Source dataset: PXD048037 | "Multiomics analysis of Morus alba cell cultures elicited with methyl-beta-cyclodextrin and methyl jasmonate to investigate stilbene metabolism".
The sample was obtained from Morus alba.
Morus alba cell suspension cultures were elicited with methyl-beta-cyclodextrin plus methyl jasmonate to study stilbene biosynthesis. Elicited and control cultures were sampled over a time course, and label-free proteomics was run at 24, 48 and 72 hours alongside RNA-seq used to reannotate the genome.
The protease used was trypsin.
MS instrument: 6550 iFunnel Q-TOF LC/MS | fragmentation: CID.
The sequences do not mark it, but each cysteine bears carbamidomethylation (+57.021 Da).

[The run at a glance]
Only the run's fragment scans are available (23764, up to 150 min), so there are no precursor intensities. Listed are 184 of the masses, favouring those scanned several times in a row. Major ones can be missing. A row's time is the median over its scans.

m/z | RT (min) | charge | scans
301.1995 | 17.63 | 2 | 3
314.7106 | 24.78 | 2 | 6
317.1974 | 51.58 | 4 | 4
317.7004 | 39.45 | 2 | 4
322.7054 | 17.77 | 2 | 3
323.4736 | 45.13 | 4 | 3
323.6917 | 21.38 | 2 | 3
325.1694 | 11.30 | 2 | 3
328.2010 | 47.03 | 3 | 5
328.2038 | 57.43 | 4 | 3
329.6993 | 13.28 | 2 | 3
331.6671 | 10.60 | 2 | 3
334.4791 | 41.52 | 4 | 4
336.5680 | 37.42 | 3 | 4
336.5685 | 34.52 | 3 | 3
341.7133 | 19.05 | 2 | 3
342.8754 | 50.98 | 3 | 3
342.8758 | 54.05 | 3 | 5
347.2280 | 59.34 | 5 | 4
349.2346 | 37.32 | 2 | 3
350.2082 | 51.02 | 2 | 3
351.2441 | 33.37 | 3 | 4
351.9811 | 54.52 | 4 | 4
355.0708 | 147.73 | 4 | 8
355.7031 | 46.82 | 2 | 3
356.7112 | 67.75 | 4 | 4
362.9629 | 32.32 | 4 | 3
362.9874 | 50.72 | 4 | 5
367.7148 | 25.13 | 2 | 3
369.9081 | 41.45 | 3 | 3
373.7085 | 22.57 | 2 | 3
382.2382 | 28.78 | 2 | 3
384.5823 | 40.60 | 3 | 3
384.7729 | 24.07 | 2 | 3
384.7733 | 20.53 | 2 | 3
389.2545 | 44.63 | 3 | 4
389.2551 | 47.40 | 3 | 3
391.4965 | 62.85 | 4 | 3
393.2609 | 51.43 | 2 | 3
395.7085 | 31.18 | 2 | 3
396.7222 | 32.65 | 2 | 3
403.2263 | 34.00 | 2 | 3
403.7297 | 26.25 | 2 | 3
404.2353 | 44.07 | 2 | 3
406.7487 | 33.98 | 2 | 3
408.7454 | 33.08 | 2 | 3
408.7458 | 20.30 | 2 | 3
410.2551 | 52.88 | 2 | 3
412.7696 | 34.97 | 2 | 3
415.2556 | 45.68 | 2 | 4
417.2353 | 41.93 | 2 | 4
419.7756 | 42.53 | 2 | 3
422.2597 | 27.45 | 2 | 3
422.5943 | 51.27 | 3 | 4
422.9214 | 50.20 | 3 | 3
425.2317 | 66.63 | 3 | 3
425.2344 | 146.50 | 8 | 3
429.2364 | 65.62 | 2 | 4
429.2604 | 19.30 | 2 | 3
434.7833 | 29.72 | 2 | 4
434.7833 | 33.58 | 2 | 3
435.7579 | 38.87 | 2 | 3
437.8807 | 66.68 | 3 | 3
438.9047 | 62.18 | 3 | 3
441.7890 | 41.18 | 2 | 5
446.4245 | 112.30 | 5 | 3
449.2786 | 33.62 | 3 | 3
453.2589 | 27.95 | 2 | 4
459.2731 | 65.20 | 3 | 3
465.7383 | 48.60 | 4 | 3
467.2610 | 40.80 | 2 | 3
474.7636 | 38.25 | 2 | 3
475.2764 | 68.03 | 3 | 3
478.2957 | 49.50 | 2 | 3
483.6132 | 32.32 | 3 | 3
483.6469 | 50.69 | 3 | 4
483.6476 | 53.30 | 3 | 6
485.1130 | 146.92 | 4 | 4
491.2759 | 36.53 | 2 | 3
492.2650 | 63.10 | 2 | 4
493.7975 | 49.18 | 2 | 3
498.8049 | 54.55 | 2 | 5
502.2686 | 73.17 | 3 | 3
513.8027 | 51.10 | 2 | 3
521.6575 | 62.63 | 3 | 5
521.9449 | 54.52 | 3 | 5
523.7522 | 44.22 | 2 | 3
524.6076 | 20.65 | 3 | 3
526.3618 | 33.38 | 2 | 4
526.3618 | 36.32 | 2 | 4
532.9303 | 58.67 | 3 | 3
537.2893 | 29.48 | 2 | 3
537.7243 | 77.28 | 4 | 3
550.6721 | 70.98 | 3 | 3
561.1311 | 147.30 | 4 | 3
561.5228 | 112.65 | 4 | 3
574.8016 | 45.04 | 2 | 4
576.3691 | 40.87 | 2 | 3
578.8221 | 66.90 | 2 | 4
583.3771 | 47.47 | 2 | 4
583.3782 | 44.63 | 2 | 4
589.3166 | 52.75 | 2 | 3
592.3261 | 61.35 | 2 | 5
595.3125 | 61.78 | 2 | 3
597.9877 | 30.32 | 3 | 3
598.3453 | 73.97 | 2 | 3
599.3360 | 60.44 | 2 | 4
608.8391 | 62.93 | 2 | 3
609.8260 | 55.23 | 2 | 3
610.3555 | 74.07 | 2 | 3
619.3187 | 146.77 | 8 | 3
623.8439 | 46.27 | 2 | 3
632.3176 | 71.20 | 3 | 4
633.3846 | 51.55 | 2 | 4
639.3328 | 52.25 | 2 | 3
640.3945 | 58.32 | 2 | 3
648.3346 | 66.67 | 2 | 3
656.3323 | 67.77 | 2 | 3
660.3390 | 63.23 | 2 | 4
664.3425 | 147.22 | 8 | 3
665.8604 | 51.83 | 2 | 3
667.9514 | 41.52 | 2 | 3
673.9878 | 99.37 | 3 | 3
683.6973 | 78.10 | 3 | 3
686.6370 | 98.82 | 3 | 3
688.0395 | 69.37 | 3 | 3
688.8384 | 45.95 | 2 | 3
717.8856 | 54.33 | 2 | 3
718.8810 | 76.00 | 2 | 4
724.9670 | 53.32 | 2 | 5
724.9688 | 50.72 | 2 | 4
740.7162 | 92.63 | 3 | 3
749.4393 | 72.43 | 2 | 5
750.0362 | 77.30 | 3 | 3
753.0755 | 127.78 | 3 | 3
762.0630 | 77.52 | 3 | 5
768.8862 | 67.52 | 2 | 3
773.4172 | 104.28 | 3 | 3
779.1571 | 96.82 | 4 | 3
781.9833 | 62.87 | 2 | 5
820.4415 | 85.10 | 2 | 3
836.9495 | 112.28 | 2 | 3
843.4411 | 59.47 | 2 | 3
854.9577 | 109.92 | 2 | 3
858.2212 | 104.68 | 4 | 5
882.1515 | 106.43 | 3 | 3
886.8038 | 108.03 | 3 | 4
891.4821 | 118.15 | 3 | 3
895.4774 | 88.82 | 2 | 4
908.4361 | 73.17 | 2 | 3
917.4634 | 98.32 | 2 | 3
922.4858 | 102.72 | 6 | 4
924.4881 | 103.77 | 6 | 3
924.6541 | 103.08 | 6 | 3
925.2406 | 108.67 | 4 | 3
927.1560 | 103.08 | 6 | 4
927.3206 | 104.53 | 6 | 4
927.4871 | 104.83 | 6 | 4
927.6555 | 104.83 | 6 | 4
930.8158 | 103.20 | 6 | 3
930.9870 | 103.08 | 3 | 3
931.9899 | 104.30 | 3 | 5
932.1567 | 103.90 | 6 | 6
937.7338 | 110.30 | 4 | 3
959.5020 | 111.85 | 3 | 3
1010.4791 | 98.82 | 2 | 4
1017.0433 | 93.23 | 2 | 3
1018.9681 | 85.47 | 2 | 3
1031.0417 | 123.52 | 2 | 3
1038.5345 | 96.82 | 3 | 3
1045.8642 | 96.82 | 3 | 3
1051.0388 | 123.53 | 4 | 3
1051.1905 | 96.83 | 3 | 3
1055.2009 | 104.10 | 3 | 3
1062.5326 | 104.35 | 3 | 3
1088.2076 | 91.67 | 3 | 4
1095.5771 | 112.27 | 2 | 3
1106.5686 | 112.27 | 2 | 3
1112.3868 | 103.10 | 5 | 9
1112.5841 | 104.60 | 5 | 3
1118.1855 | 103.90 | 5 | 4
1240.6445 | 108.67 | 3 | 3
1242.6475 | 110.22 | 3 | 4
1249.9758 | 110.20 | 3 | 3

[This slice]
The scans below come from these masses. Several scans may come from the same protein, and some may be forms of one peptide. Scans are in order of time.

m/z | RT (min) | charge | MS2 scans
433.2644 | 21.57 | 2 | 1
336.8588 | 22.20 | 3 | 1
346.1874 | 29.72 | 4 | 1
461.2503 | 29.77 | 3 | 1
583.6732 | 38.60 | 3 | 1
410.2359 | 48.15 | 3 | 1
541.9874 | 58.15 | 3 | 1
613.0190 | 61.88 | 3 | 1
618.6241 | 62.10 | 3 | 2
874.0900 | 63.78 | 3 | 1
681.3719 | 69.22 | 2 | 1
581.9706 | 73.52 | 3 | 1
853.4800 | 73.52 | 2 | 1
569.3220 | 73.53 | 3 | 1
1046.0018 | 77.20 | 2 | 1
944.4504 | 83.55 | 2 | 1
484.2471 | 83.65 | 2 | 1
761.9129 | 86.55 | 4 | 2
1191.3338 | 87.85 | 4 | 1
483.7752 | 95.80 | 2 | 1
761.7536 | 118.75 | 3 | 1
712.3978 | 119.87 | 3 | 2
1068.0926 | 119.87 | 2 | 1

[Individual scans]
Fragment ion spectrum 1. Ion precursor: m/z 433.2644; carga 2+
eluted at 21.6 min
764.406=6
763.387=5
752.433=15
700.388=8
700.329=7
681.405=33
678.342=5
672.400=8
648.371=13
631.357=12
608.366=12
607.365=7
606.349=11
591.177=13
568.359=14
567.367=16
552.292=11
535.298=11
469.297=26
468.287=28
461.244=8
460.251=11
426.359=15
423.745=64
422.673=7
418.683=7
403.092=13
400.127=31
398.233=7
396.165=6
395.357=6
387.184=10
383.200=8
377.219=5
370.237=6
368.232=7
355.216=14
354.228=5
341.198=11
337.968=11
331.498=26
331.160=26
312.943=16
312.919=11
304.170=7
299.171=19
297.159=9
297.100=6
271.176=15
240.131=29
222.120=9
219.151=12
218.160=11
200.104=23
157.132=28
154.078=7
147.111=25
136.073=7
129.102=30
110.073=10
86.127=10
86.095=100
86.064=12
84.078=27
ID: LANVLHAK (confidence 0.90)
Assigned peaks: 147.11 = y1 | 468.29 = y4 | 567.37 = y5 | 681.41 = y6 | 341.20 = y6++ | 752.43 = y7 | 299.17 = b3 | 398.23 = b4 | 648.37 = b6 | 129.10 = y1-H2O | 631.36 = b6-NH3 | 157.13 = a2 | 271.18 = a3 | 84.08 = K-NH3 immonium | 86.10 = L/I immonium | 110.07 = H immonium

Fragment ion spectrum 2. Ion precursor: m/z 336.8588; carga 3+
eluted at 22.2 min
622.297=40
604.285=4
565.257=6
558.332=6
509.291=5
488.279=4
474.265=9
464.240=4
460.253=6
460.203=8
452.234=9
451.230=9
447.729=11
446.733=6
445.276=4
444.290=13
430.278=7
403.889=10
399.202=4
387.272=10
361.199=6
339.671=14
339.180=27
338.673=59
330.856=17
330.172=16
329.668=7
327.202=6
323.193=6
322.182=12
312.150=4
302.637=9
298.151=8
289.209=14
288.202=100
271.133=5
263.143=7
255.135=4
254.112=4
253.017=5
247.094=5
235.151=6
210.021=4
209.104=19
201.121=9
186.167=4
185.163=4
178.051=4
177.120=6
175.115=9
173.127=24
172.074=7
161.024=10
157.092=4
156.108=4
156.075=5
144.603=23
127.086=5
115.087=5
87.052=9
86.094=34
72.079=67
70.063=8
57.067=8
ID: AHLENGVLR (confidence 0.99)
Assigned peaks: 288.20 = y2 | 144.60 = y2++ | 387.27 = y3 | 444.29 = y4 | 558.33 = y5 | 209.10 = b2 | 322.18 = b3 | 451.23 = b4 | 622.30 = b6 | 460.25 = y8-H2O++ | 604.29 = b6-H2O | 330.86 = precursor-H2O+++ | 72.08 = V immonium | 86.09 = L/I immonium

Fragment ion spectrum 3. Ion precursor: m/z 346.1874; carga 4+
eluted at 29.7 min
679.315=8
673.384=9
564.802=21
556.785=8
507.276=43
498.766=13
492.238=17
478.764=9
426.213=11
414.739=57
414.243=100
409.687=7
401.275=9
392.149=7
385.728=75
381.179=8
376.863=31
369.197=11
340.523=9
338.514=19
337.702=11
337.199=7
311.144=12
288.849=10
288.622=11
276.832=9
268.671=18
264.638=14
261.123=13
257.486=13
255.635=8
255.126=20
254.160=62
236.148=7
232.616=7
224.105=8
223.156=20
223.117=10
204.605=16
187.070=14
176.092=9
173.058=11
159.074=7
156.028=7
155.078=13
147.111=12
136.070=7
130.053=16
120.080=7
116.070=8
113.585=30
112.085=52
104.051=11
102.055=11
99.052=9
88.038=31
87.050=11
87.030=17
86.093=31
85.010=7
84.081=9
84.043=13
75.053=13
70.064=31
ID: RPDGEGPHIYLK (confidence 0.95)
Assigned peaks: 147.11 = y1 | 268.67 = y4++ | 337.20 = y5++ | 385.73 = y6++ | 257.49 = y6+++ | 414.24 = y7++ | 478.76 = y8++ | 507.28 = y9++ | 338.51 = y9+++ | 376.86 = y10+++ | 254.16 = b2 | 426.21 = b4 | 498.77 = y9-NH3++ | 236.15 = b2-H2O | 176.09 = b3-H2O++ | 204.61 = b4-H2O++ | 155.08 = internal GP | 159.07 = internal GE-CO | 187.07 = internal GE | 70.06 = P immonium | 84.04 = E-H2O immonium | 84.08 = K-NH3 immonium | 86.09 = L/I immonium | 88.04 = D immonium | 102.06 = E immonium | 112.09 = R-NH3 immonium

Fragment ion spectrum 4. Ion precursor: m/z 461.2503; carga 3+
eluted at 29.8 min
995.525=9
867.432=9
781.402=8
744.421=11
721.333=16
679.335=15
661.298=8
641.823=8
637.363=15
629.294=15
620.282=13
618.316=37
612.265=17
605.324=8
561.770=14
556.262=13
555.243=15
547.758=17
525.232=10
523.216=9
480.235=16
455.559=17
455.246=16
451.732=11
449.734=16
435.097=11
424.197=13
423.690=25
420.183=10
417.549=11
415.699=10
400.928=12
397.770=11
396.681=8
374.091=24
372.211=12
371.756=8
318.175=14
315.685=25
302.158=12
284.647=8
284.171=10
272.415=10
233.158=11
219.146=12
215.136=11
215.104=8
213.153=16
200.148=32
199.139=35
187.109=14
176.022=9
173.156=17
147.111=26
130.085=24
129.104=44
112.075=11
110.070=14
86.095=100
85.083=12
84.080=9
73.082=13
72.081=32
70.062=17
ID: RPDGEGPHIYLK (confidence 0.90)
Assigned peaks: 147.11 = y1 | 555.24 = b5 | 612.27 = b6 | 423.69 = b8++ | 480.24 = b9++ | 561.77 = b10++ | 618.32 = b11++ | 130.09 = y1-NH3 | 995.53 = y9-H2O | 556.26 = y10-NH3++ | 455.25 = precursor-H2O+++ | 455.56 = precursor-NH3+++ | 70.06 = P immonium | 84.08 = K-NH3 immonium | 86.10 = L/I immonium | 110.07 = H immonium

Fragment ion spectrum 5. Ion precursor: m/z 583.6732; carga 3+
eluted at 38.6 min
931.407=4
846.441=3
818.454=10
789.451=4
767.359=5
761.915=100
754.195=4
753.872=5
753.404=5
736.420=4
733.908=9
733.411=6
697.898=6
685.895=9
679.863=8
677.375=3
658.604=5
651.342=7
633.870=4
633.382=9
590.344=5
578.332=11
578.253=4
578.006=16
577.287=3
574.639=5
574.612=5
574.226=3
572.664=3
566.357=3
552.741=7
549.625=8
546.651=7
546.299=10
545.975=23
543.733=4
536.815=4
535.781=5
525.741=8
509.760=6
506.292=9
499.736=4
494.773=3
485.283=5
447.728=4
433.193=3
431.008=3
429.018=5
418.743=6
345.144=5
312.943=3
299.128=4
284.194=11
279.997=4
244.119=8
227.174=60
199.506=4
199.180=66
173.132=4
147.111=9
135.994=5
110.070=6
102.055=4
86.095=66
ID: LLGAEVRPVHSGTATLK (confidence 0.99)
Assigned peaks: 147.11 = y1 | 590.34 = y6 | 677.38 = y7 | 633.38 = y12++ | 697.90 = y13++ | 733.41 = y14++ | 761.92 = y15++ | 818.45 = y16++ | 545.98 = y16+++ | 227.17 = b2 | 284.19 = b3 | 418.74 = b8++ | 536.82 = b10++ | 753.40 = y15-NH3++ | 199.18 = a2 | 578.01 = precursor-NH3+++ | 86.10 = L/I immonium | 102.06 = E immonium | 110.07 = H immonium | 733.91 = y14++ isotope

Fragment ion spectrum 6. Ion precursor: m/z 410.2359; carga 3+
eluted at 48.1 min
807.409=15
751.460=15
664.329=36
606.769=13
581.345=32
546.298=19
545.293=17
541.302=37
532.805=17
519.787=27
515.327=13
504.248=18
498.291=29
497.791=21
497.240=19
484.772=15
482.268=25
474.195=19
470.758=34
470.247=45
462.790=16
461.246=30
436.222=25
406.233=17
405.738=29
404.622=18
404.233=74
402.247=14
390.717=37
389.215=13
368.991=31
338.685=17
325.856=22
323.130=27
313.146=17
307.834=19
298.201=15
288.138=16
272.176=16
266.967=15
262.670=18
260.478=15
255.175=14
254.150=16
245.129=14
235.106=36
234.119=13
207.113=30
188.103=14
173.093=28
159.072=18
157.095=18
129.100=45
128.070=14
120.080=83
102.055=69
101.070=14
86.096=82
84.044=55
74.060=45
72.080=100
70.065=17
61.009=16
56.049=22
ID: FSATAGLGVIHR (confidence 0.85)
Assigned peaks: 262.67 = y4++ | 581.35 = y5 | 751.46 = y7 | 497.79 = y10++ | 541.30 = y11++ | 235.11 = b2 | 254.15 = y4-NH3++ | 532.81 = y11-NH3++ | 288.14 = b3-H2O | 207.11 = a2 | 404.23 = precursor-H2O+++ | 72.08 = V immonium | 74.06 = T immonium | 86.10 = L/I immonium | 120.08 = F immonium

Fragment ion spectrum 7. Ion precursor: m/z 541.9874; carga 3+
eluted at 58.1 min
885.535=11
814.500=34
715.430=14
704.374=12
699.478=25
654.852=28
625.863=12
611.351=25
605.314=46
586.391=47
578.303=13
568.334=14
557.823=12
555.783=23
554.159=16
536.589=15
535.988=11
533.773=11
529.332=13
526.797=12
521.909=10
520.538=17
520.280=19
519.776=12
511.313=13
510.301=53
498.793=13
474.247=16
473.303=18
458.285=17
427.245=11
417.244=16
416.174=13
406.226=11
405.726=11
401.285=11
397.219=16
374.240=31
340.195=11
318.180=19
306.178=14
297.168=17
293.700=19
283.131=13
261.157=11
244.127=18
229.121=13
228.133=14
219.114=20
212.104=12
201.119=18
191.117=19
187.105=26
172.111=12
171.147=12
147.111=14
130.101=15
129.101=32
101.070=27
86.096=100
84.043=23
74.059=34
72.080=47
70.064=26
ID: KGGPGITQADLLVINK (confidence 0.99)
Assigned peaks: 147.11 = y1 | 74.06 = y1++ | 261.16 = y2 | 374.24 = y3 | 473.30 = y4 | 586.39 = y5 | 293.70 = y5++ | 699.48 = y6 | 814.50 = y7 | 885.54 = y8 | 557.82 = y10++ | 340.20 = b4 | 397.22 = b5 | 510.30 = b6 | 611.35 = b7 | 306.18 = b7++ | 405.73 = b9++ | 519.78 = b11++ | 625.86 = b13++ | 129.10 = y1-H2O | 244.13 = y2-NH3 | 498.79 = y9-NH3++ | 535.99 = precursor-H2O+++ | 212.10 = internal GGP | 228.13 = internal IN | 416.17 = internal TQAD | 70.06 = P immonium | 72.08 = V immonium | 84.04 = Q-NH3 immonium | 86.10 = L/I immonium | 101.07 = Q immonium | 406.23 = b9++ isotope

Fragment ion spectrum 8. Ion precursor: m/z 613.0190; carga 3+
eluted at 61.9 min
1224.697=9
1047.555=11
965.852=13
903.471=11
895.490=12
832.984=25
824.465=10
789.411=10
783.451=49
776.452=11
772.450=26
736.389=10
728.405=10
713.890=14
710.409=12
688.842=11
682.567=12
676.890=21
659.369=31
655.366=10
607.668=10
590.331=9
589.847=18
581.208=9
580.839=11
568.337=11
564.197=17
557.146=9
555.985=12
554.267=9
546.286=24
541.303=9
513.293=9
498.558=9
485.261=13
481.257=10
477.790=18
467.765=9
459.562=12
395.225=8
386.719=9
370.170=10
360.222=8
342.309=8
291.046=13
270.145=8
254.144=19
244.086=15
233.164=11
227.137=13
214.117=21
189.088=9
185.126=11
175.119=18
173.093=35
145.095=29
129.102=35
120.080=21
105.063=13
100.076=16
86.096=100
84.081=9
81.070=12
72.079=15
ID: ATVNVKPNLQIIADNVK (confidence 0.90)
Assigned peaks: 360.22 = y3 | 546.29 = y5 | 659.37 = y6 | 772.45 = y7 | 1224.70 = y11 | 676.89 = y12++ | 783.45 = y14++ | 832.98 = y15++ | 173.09 = b2 | 710.41 = b7 | 824.47 = b8 | 589.85 = b11++ | 129.10 = y1-H2O | 580.84 = b11-H2O++ | 145.10 = a2 | 185.13 = internal IA | 214.12 = internal VN | 72.08 = V immonium | 84.08 = K-NH3 immonium | 86.10 = L/I immonium

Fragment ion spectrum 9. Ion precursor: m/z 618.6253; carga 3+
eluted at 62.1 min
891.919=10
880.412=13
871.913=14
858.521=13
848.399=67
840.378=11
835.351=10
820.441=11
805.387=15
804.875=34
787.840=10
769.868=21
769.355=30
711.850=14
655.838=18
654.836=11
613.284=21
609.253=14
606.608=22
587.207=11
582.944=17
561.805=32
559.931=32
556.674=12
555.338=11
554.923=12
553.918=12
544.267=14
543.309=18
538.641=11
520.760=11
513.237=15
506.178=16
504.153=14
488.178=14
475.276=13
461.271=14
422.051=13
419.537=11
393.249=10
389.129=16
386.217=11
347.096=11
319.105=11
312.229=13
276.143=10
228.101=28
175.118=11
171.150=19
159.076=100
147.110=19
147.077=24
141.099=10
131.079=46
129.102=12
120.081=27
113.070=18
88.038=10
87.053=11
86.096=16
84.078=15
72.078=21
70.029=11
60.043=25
ID: ASSADDDLKAWDADFVK (confidence 0.99)
Assigned peaks: 147.11 = y1 | 393.25 = y3 | 880.41 = y7 | 711.85 = y12++ | 769.36 = y13++ | 804.88 = y14++ | 848.40 = y15++ | 891.92 = y16++ | 159.08 = b2 | 129.10 = y1-H2O | 228.10 = b3-H2O | 131.08 = a2 | 386.22 = internal KAW | 389.13 = internal SADD | 488.18 = internal WDAD | 72.08 = V immonium | 86.10 = L/I immonium | 88.04 = D immonium | 120.08 = F immonium

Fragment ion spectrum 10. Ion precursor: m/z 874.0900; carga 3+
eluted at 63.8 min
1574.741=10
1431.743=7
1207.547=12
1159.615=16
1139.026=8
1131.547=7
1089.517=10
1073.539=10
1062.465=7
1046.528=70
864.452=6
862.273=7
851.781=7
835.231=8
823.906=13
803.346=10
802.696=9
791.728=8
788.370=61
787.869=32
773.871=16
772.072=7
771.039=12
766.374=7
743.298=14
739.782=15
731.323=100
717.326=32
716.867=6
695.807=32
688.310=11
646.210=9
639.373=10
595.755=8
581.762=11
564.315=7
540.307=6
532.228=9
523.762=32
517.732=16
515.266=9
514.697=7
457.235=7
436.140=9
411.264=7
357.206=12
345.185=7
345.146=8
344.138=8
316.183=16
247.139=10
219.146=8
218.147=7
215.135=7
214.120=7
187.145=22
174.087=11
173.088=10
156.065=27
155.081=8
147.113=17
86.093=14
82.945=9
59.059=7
ID: not identified

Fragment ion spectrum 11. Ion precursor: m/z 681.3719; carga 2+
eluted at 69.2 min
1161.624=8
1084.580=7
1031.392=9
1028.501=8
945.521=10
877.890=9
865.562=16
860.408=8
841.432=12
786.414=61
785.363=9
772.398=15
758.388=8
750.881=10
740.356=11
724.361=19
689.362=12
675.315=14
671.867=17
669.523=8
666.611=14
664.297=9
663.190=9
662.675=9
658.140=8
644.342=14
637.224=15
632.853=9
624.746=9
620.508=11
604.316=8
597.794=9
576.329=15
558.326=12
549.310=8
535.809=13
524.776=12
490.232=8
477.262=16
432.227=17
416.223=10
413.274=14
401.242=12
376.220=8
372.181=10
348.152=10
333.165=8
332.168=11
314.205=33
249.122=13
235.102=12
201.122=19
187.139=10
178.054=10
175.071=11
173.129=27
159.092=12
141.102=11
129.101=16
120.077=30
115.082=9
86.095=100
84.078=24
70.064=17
ID: SILYVPAVSPMGK (confidence 0.90)
Assigned peaks: 432.23 = y4 | 689.36 = y7 | 786.41 = y8 | 524.78 = y10++ | 1161.62 = y11 | 201.12 = b2 | 314.21 = b3 | 129.10 = y1-H2O | 558.33 = b5-H2O | 173.13 = a2 | 376.22 = internal LYV | 70.06 = P immonium | 86.10 = L/I immonium

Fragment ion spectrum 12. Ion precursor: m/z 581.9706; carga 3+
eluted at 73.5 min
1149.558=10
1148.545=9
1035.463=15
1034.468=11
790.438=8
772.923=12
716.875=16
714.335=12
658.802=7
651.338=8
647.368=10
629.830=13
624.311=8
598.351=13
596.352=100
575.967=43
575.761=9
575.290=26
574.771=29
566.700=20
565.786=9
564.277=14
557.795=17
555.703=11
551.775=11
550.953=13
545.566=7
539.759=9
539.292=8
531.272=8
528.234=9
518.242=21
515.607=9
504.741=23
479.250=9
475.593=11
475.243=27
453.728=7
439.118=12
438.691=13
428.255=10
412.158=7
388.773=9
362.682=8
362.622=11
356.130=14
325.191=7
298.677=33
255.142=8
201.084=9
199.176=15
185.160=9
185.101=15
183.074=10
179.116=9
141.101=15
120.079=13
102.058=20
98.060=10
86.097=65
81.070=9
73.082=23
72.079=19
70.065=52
ID: EALEGADVVIIPAGVPR with a calcium ion in place of two protons (+37.947 Da); the site is not settled (confidence 0.40)
Assigned peaks: 428.26 = y4 | 596.35 = y6 | 298.68 = y6++ | 651.34 = y13++ | 201.08 = b2 | 1035.46 = b10 | 1148.55 = b11 | 255.14 = y2-NH3 | 183.07 = b2-H2O | 575.97 = precursor-H2O+++ | 70.07 = P immonium | 72.08 = V immonium | 86.10 = L/I immonium | 1149.56 = b11 isotope

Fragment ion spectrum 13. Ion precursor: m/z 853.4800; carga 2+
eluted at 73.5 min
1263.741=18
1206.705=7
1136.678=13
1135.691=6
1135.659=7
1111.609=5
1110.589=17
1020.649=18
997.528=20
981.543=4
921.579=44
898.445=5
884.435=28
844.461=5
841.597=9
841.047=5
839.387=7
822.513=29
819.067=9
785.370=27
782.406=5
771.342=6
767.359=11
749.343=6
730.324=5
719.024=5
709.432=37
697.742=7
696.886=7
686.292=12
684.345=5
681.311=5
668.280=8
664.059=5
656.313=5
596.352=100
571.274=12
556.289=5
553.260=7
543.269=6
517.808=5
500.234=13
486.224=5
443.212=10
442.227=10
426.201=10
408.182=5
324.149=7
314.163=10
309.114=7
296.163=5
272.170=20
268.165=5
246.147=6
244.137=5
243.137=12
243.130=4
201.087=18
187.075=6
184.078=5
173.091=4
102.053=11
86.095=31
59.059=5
ID: EALEGADVVIIPAGVPR (confidence 0.99)
Assigned peaks: 272.17 = y2 | 596.35 = y6 | 709.43 = y7 | 822.51 = y8 | 921.58 = y9 | 1020.65 = y10 | 1135.69 = y11 | 1206.71 = y12 | 1263.74 = y13 | 696.89 = y14++ | 201.09 = b2 | 443.21 = b4 | 500.23 = b5 | 571.27 = b6 | 686.29 = b7 | 785.37 = b8 | 884.44 = b9 | 997.53 = b10 | 1110.59 = b11 | 296.16 = b3-H2O | 553.26 = b6-H2O | 668.28 = b7-H2O | 767.36 = b8-H2O | 102.05 = a1 | 173.09 = a2 | 844.46 = precursor-H2O++ | 86.10 = L/I immonium

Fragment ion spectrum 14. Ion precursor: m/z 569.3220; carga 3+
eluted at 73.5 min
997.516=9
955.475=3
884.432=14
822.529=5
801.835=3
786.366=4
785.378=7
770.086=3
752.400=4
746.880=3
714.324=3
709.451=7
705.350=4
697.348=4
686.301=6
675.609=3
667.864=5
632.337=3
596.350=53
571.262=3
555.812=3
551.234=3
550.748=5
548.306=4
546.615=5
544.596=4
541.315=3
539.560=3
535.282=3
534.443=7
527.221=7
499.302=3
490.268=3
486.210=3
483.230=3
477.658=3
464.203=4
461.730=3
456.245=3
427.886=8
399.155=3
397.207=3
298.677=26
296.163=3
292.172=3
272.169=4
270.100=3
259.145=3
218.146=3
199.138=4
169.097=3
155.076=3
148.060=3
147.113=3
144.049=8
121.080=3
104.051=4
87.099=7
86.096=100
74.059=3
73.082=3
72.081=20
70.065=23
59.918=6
The same neutral mass as scan 13, at another charge and at about the same time. Recurring here: that scan's b6, b7, b8, b9, b10, y2, y6 and y8.
ID: EALEGADVVIIPAGVPR (confidence 0.99)
Assigned peaks: 272.17 = y2 | 499.30 = y5 | 596.35 = y6 | 298.68 = y6++ | 822.53 = y8 | 571.26 = b6 | 686.30 = b7 | 785.38 = b8 | 884.43 = b9 | 997.52 = b10 | 296.16 = b3-H2O | 169.10 = internal PA | 70.07 = P immonium | 72.08 = V immonium | 86.10 = L/I immonium | 87.10 = L/I immonium isotope

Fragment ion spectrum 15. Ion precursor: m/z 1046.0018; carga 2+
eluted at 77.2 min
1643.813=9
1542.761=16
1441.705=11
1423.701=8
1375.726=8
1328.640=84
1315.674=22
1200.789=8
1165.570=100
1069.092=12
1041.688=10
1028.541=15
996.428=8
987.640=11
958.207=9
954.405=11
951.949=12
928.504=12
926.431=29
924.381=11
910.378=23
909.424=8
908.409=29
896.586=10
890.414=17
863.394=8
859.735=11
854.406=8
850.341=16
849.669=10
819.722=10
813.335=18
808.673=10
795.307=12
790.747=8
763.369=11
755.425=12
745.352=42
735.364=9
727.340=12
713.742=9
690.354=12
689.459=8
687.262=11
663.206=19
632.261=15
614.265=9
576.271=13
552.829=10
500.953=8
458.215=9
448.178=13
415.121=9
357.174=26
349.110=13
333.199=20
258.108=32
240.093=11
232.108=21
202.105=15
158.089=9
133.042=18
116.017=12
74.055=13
ID: TSCVTTLYPDVCFTALSR (confidence 0.90)
Assigned peaks: 854.41 = y7 | 1165.57 = y10 | 1328.64 = y11 | 1441.71 = y12 | 1542.76 = y13 | 1643.81 = y14 | 951.95 = y16++ | 448.18 = b4 | 763.37 = b7 | 926.43 = b8 | 158.09 = y1-NH3 | 1423.70 = y12-H2O | 632.26 = b6-H2O | 745.35 = b7-H2O | 908.41 = b8-H2O | 133.04 = C(cam) immonium

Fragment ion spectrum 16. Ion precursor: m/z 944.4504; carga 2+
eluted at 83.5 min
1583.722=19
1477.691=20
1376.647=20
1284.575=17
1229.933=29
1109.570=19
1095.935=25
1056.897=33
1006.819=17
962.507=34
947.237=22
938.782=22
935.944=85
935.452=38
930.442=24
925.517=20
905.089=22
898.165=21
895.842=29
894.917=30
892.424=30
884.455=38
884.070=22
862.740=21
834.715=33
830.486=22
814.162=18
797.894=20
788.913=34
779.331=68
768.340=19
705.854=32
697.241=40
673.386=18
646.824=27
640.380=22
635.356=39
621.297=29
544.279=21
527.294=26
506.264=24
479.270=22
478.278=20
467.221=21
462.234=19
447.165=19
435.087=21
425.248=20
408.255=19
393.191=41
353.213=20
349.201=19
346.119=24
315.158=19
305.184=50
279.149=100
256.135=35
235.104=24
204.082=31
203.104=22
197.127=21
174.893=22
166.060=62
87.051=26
ID: (fo)-HLNLDFDLITDEETGK (confidence 0.80)
Assigned peaks: 305.18 = y3 | 779.33 = y7 | 892.42 = y8 | 166.06 = b1 | 279.15 = b2 | 393.19 = b3 | 506.26 = b4 | 621.30 = b5 | 1109.57 = b9 | 1583.72 = b13 | 1477.69 = y13-H2O | 478.28 = a4 | 935.45 = precursor-H2O++ | 935.94 = precursor-NH3++

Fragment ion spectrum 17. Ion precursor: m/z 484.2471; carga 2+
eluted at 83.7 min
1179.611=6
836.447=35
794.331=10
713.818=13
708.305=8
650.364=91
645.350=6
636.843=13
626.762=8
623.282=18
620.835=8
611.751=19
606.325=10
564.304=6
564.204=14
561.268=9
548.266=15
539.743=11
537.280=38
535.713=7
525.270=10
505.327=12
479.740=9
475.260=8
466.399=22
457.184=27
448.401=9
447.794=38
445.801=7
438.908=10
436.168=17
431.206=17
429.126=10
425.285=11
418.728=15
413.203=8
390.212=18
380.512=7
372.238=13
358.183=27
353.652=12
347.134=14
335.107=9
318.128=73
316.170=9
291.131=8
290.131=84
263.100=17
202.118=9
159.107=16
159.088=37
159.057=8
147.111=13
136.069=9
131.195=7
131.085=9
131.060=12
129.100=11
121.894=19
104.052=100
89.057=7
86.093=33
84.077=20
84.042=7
ID: MWIFGWK (confidence 0.95)
Assigned peaks: 147.11 = y1 | 390.21 = y3 | 537.28 = y4 | 650.36 = y5 | 836.45 = y6 | 418.73 = y6++ | 318.13 = b2 | 431.21 = b3 | 129.10 = y1-H2O | 316.17 = y2-NH3 | 413.20 = b3-H2O | 290.13 = a2 | 104.05 = M immonium

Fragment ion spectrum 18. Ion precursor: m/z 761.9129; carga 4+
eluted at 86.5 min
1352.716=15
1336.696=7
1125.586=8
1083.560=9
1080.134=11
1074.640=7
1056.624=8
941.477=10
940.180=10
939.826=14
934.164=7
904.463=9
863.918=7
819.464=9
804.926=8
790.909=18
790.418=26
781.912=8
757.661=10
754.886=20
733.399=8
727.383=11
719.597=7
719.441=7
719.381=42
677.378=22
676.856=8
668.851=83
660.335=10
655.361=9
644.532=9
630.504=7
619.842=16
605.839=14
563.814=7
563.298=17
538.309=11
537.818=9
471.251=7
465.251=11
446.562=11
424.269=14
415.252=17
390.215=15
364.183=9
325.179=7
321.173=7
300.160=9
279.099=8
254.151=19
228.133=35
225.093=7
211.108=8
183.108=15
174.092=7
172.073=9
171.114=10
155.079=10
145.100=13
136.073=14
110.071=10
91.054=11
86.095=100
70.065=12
ID: LNPLVSHLSLYDIAATPGVAADVSHINTR (confidence 0.90)
Assigned peaks: 390.22 = y3 | 727.38 = y6 | 941.48 = y8 | 471.25 = y8++ | 1083.56 = y10 | 1336.70 = y13 | 668.85 = y13++ | 719.38 = y14++ | 754.89 = y15++ | 790.42 = y16++ | 904.46 = y18++ | 939.83 = y27+++ | 228.13 = b2 | 1074.64 = b10 | 537.82 = b10++ | 1352.72 = b12 | 676.86 = b12++ | 733.40 = b13++ | 660.34 = y13-NH3++ | 781.91 = y16-NH3++ | 211.11 = b2-NH3 | 1056.62 = b10-H2O | 757.66 = precursor-NH3++++ | 171.11 = internal VA | 254.15 = internal PGV | 279.10 = internal YD | 70.07 = P immonium | 86.10 = L/I immonium | 110.07 = H immonium | 136.07 = Y immonium

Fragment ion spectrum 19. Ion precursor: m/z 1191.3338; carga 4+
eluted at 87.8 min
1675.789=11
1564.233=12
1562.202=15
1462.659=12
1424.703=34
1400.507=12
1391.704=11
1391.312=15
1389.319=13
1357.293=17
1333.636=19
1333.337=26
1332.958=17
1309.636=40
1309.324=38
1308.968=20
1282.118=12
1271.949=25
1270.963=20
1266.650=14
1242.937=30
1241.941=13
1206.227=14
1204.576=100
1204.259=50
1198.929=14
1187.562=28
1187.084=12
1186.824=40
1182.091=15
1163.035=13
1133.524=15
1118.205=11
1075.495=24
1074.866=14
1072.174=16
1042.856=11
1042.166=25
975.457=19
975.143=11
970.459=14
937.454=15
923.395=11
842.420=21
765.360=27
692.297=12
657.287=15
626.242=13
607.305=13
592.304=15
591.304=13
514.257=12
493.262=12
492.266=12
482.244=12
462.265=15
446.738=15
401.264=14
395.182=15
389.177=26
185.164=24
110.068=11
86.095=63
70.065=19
ID: unknown

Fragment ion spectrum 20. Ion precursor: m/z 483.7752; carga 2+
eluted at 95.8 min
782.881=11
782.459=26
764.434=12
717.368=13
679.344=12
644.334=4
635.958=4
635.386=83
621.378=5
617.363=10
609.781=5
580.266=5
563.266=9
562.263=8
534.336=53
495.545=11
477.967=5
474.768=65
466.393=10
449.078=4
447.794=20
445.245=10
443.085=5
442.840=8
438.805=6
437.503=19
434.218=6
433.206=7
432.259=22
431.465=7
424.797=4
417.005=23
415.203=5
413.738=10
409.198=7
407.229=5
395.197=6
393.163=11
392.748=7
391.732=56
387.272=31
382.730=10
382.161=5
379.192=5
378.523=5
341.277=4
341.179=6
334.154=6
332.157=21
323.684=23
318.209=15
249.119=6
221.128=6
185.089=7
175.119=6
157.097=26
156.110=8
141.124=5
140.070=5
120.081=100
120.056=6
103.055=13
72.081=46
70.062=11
ID: (fo)-GVFTFVLR (confidence 0.90)
Assigned peaks: 175.12 = y1 | 387.27 = y3 | 534.34 = y4 | 635.39 = y5 | 782.46 = y6 | 391.73 = y6++ | 185.09 = b2 | 332.16 = b3 | 433.21 = b4 | 580.27 = b5 | 679.34 = b6 | 764.43 = y6-H2O | 382.73 = y6-H2O++ | 432.26 = y7-H2O++ | 415.20 = b4-H2O | 562.26 = b5-H2O | 157.10 = a2 | 474.77 = precursor-H2O++ | 72.08 = V immonium | 120.08 = F immonium

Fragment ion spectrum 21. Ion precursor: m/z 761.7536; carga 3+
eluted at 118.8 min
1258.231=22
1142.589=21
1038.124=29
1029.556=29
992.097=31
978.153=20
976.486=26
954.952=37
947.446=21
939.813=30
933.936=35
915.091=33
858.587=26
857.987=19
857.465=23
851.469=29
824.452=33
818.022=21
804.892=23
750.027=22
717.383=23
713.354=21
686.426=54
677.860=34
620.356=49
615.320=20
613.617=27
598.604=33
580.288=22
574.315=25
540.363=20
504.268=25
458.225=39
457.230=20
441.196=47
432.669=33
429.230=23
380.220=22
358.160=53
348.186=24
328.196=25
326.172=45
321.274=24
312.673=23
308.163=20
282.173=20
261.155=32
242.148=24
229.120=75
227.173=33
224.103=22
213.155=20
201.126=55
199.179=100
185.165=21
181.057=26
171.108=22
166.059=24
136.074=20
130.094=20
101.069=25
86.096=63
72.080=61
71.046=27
ID: DLEVLFLVDPIDEVAIQNLK (confidence 0.90)
Assigned peaks: 686.43 = y6 | 1029.56 = y9 | 620.36 = y11++ | 677.86 = y12++ | 857.47 = y15++ | 229.12 = b2 | 358.16 = b3 | 457.23 = b4 | 717.38 = b6 | 201.13 = a2 | 326.17 = internal DPI | 441.20 = internal DPID | 72.08 = V immonium | 86.10 = L/I immonium

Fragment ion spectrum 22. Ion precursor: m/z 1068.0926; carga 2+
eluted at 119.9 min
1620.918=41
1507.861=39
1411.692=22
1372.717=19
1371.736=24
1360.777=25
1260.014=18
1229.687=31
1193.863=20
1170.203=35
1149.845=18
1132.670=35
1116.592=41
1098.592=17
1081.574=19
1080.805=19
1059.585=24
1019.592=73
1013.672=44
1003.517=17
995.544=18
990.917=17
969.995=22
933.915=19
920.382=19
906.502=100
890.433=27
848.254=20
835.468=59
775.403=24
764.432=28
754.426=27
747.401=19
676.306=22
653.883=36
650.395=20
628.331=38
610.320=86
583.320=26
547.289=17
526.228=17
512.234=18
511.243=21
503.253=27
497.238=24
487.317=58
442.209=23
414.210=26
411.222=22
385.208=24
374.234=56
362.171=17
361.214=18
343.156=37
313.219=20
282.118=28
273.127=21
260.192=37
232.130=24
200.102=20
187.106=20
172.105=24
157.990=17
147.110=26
ID: VDQATLFDLILAANYLNIK (confidence 0.99)
Assigned peaks: 260.19 = y2 | 374.23 = y3 | 487.32 = y4 | 650.40 = y5 | 764.43 = y6 | 835.47 = y7 | 906.50 = y8 | 1019.59 = y9 | 1132.67 = y10 | 1360.78 = y12 | 1507.86 = y13 | 754.43 = y13++ | 1620.92 = y14 | 343.16 = b3 | 628.33 = b6 | 775.40 = b7 | 890.43 = b8 | 1003.52 = b9 | 1116.59 = b10 | 1229.69 = b11 | 1371.74 = b13 | 747.40 = y6-NH3 | 497.24 = b5-H2O | 610.32 = b6-H2O | 1098.59 = b10-H2O | 187.11 = a2 | 1059.59 = precursor-NH3++ | 200.10 = internal QA

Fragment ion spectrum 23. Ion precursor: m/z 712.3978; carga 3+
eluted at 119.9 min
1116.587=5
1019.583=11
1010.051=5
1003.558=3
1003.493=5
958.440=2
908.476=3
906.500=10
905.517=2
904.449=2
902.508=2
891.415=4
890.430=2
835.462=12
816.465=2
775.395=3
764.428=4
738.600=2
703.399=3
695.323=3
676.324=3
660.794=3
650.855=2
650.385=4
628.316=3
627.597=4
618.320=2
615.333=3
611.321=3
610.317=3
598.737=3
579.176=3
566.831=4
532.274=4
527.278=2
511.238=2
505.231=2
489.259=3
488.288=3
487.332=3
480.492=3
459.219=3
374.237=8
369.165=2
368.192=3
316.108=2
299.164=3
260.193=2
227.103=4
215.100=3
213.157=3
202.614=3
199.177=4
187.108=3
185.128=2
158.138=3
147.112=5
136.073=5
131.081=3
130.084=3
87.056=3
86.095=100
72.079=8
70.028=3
The same neutral mass as scan 22, at another charge and at about the same time. The peaks in common include scan 22's b10, y2, y3, y5, y6, y7, y8 and y9.
ID: VDQATLFDLILAANYLNIK (confidence 0.99)
Assigned peaks: 147.11 = y1 | 260.19 = y2 | 374.24 = y3 | 650.39 = y5 | 764.43 = y6 | 835.46 = y7 | 906.50 = y8 | 1019.58 = y9 | 566.83 = y10++ | 215.10 = b2 | 628.32 = b6 | 775.40 = b7 | 890.43 = b8 | 1003.49 = b9 | 1116.59 = b10 | 130.08 = y1-NH3 | 1010.05 = y18-NH3++ | 610.32 = b6-H2O | 187.11 = a2 | 185.13 = internal LA | 72.08 = V immonium | 86.10 = L/I immonium | 87.06 = N immonium | 136.07 = Y immonium

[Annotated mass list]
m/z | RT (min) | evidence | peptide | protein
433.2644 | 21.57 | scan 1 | LANVLHAK | Short-chain dehydrogenase TIC 32 (W9QPK6)
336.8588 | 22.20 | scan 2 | AHLENGVLR | SHSP domain-containing protein (W9QR81)
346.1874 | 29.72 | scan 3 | RPDGEGPHIYLK | Tryptophan synthase (W9RBZ6)
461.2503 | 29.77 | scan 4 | RPDGEGPHIYLK | Tryptophan synthase (W9RBZ6)
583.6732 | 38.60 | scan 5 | LLGAEVRPVHSGTATLK | Tryptophan synthase (W9RBZ6)
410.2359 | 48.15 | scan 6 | FSATAGLGVIHR | 26S proteasome non-ATPase regulatory subunit 1 homolog (W9RXQ6)
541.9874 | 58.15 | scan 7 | KGGPGITQADLLVINK | ureG
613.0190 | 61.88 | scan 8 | ATVNVKPNLQIIADNVK | Protein ABCI7 (W9RZ07)
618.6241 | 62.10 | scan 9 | ASSADDDLKAWDADFVK | SKP1-like protein (W9QZI9)
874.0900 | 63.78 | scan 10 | unknown | -
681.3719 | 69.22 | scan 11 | SILYVPAVSPMGK | Heat shock protein 90 (W9SBQ7)
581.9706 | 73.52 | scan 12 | EALEGADVVIIPAGVPR + a calcium ion in place of two protons (+37.947 Da) (site open) (only a guess) | Malate dehydrogenase (W9S9W9), if the peptide is right
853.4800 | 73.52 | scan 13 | EALEGADVVIIPAGVPR | Malate dehydrogenase (W9S9W9)
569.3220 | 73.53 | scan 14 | EALEGADVVIIPAGVPR | Malate dehydrogenase (W9S9W9)
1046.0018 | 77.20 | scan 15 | TSCVTTLYPDVCFTALSR | 21 kDa protein (W9RGV6)
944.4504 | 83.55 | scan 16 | (fo)-HLNLDFDLITDEETGK (uncertain) | 60S ribosomal protein L9 (W9SMP3), if the peptide is right
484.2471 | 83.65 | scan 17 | MWIFGWK | Short-chain dehydrogenase TIC 32 (W9QPK6)
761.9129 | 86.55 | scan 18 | LNPLVSHLSLYDIAATPGVAADVSHINTR | Malate dehydrogenase (W9S9W9)
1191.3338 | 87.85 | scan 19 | unknown | -
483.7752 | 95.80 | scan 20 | (fo)-GVFTFVLR | 60S acidic ribosomal protein P3-2 (W9SDZ4)
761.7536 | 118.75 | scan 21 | DLEVLFLVDPIDEVAIQNLK | Heat shock protein 90 (W9SBQ7)
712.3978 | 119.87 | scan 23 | VDQATLFDLILAANYLNIK | SKP1-like protein (W9QZI9)
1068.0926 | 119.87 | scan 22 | VDQATLFDLILAANYLNIK | SKP1-like protein (W9QZI9)

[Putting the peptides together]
- Scans 1 and 17: 2 peptides of Short-chain dehydrogenase TIC 32 (L484_024263, W9QPK6, Morus notabilis). These scans cover residues 1-7 and 200-207 of its 320 residues.
- Scans 3, 4 and 5: 2 peptides of Tryptophan synthase (L484_017799, W9RBZ6, Morus notabilis). These scans cover residues 143-154 and 229-245 of its 552 residues.
- Scans 9, 22 and 23: 2 peptides of SKP1-like protein (L484_016022, W9QZI9, Morus notabilis). These scans cover residues 73-108 of its 157 residues.
- Scans 11 and 21: 2 peptides of Heat shock protein 90 (L484_020019, W9SBQ7, Morus notabilis). These scans cover residues 399-411 and 579-598 of its 795 residues.
- Scans 13, 14 and 18: 2 peptides of Malate dehydrogenase (L484_018688, W9S9W9, Morus notabilis). These scans cover residues 58-86 and 100-116 of its 349 residues. Scan 12 may belong here too.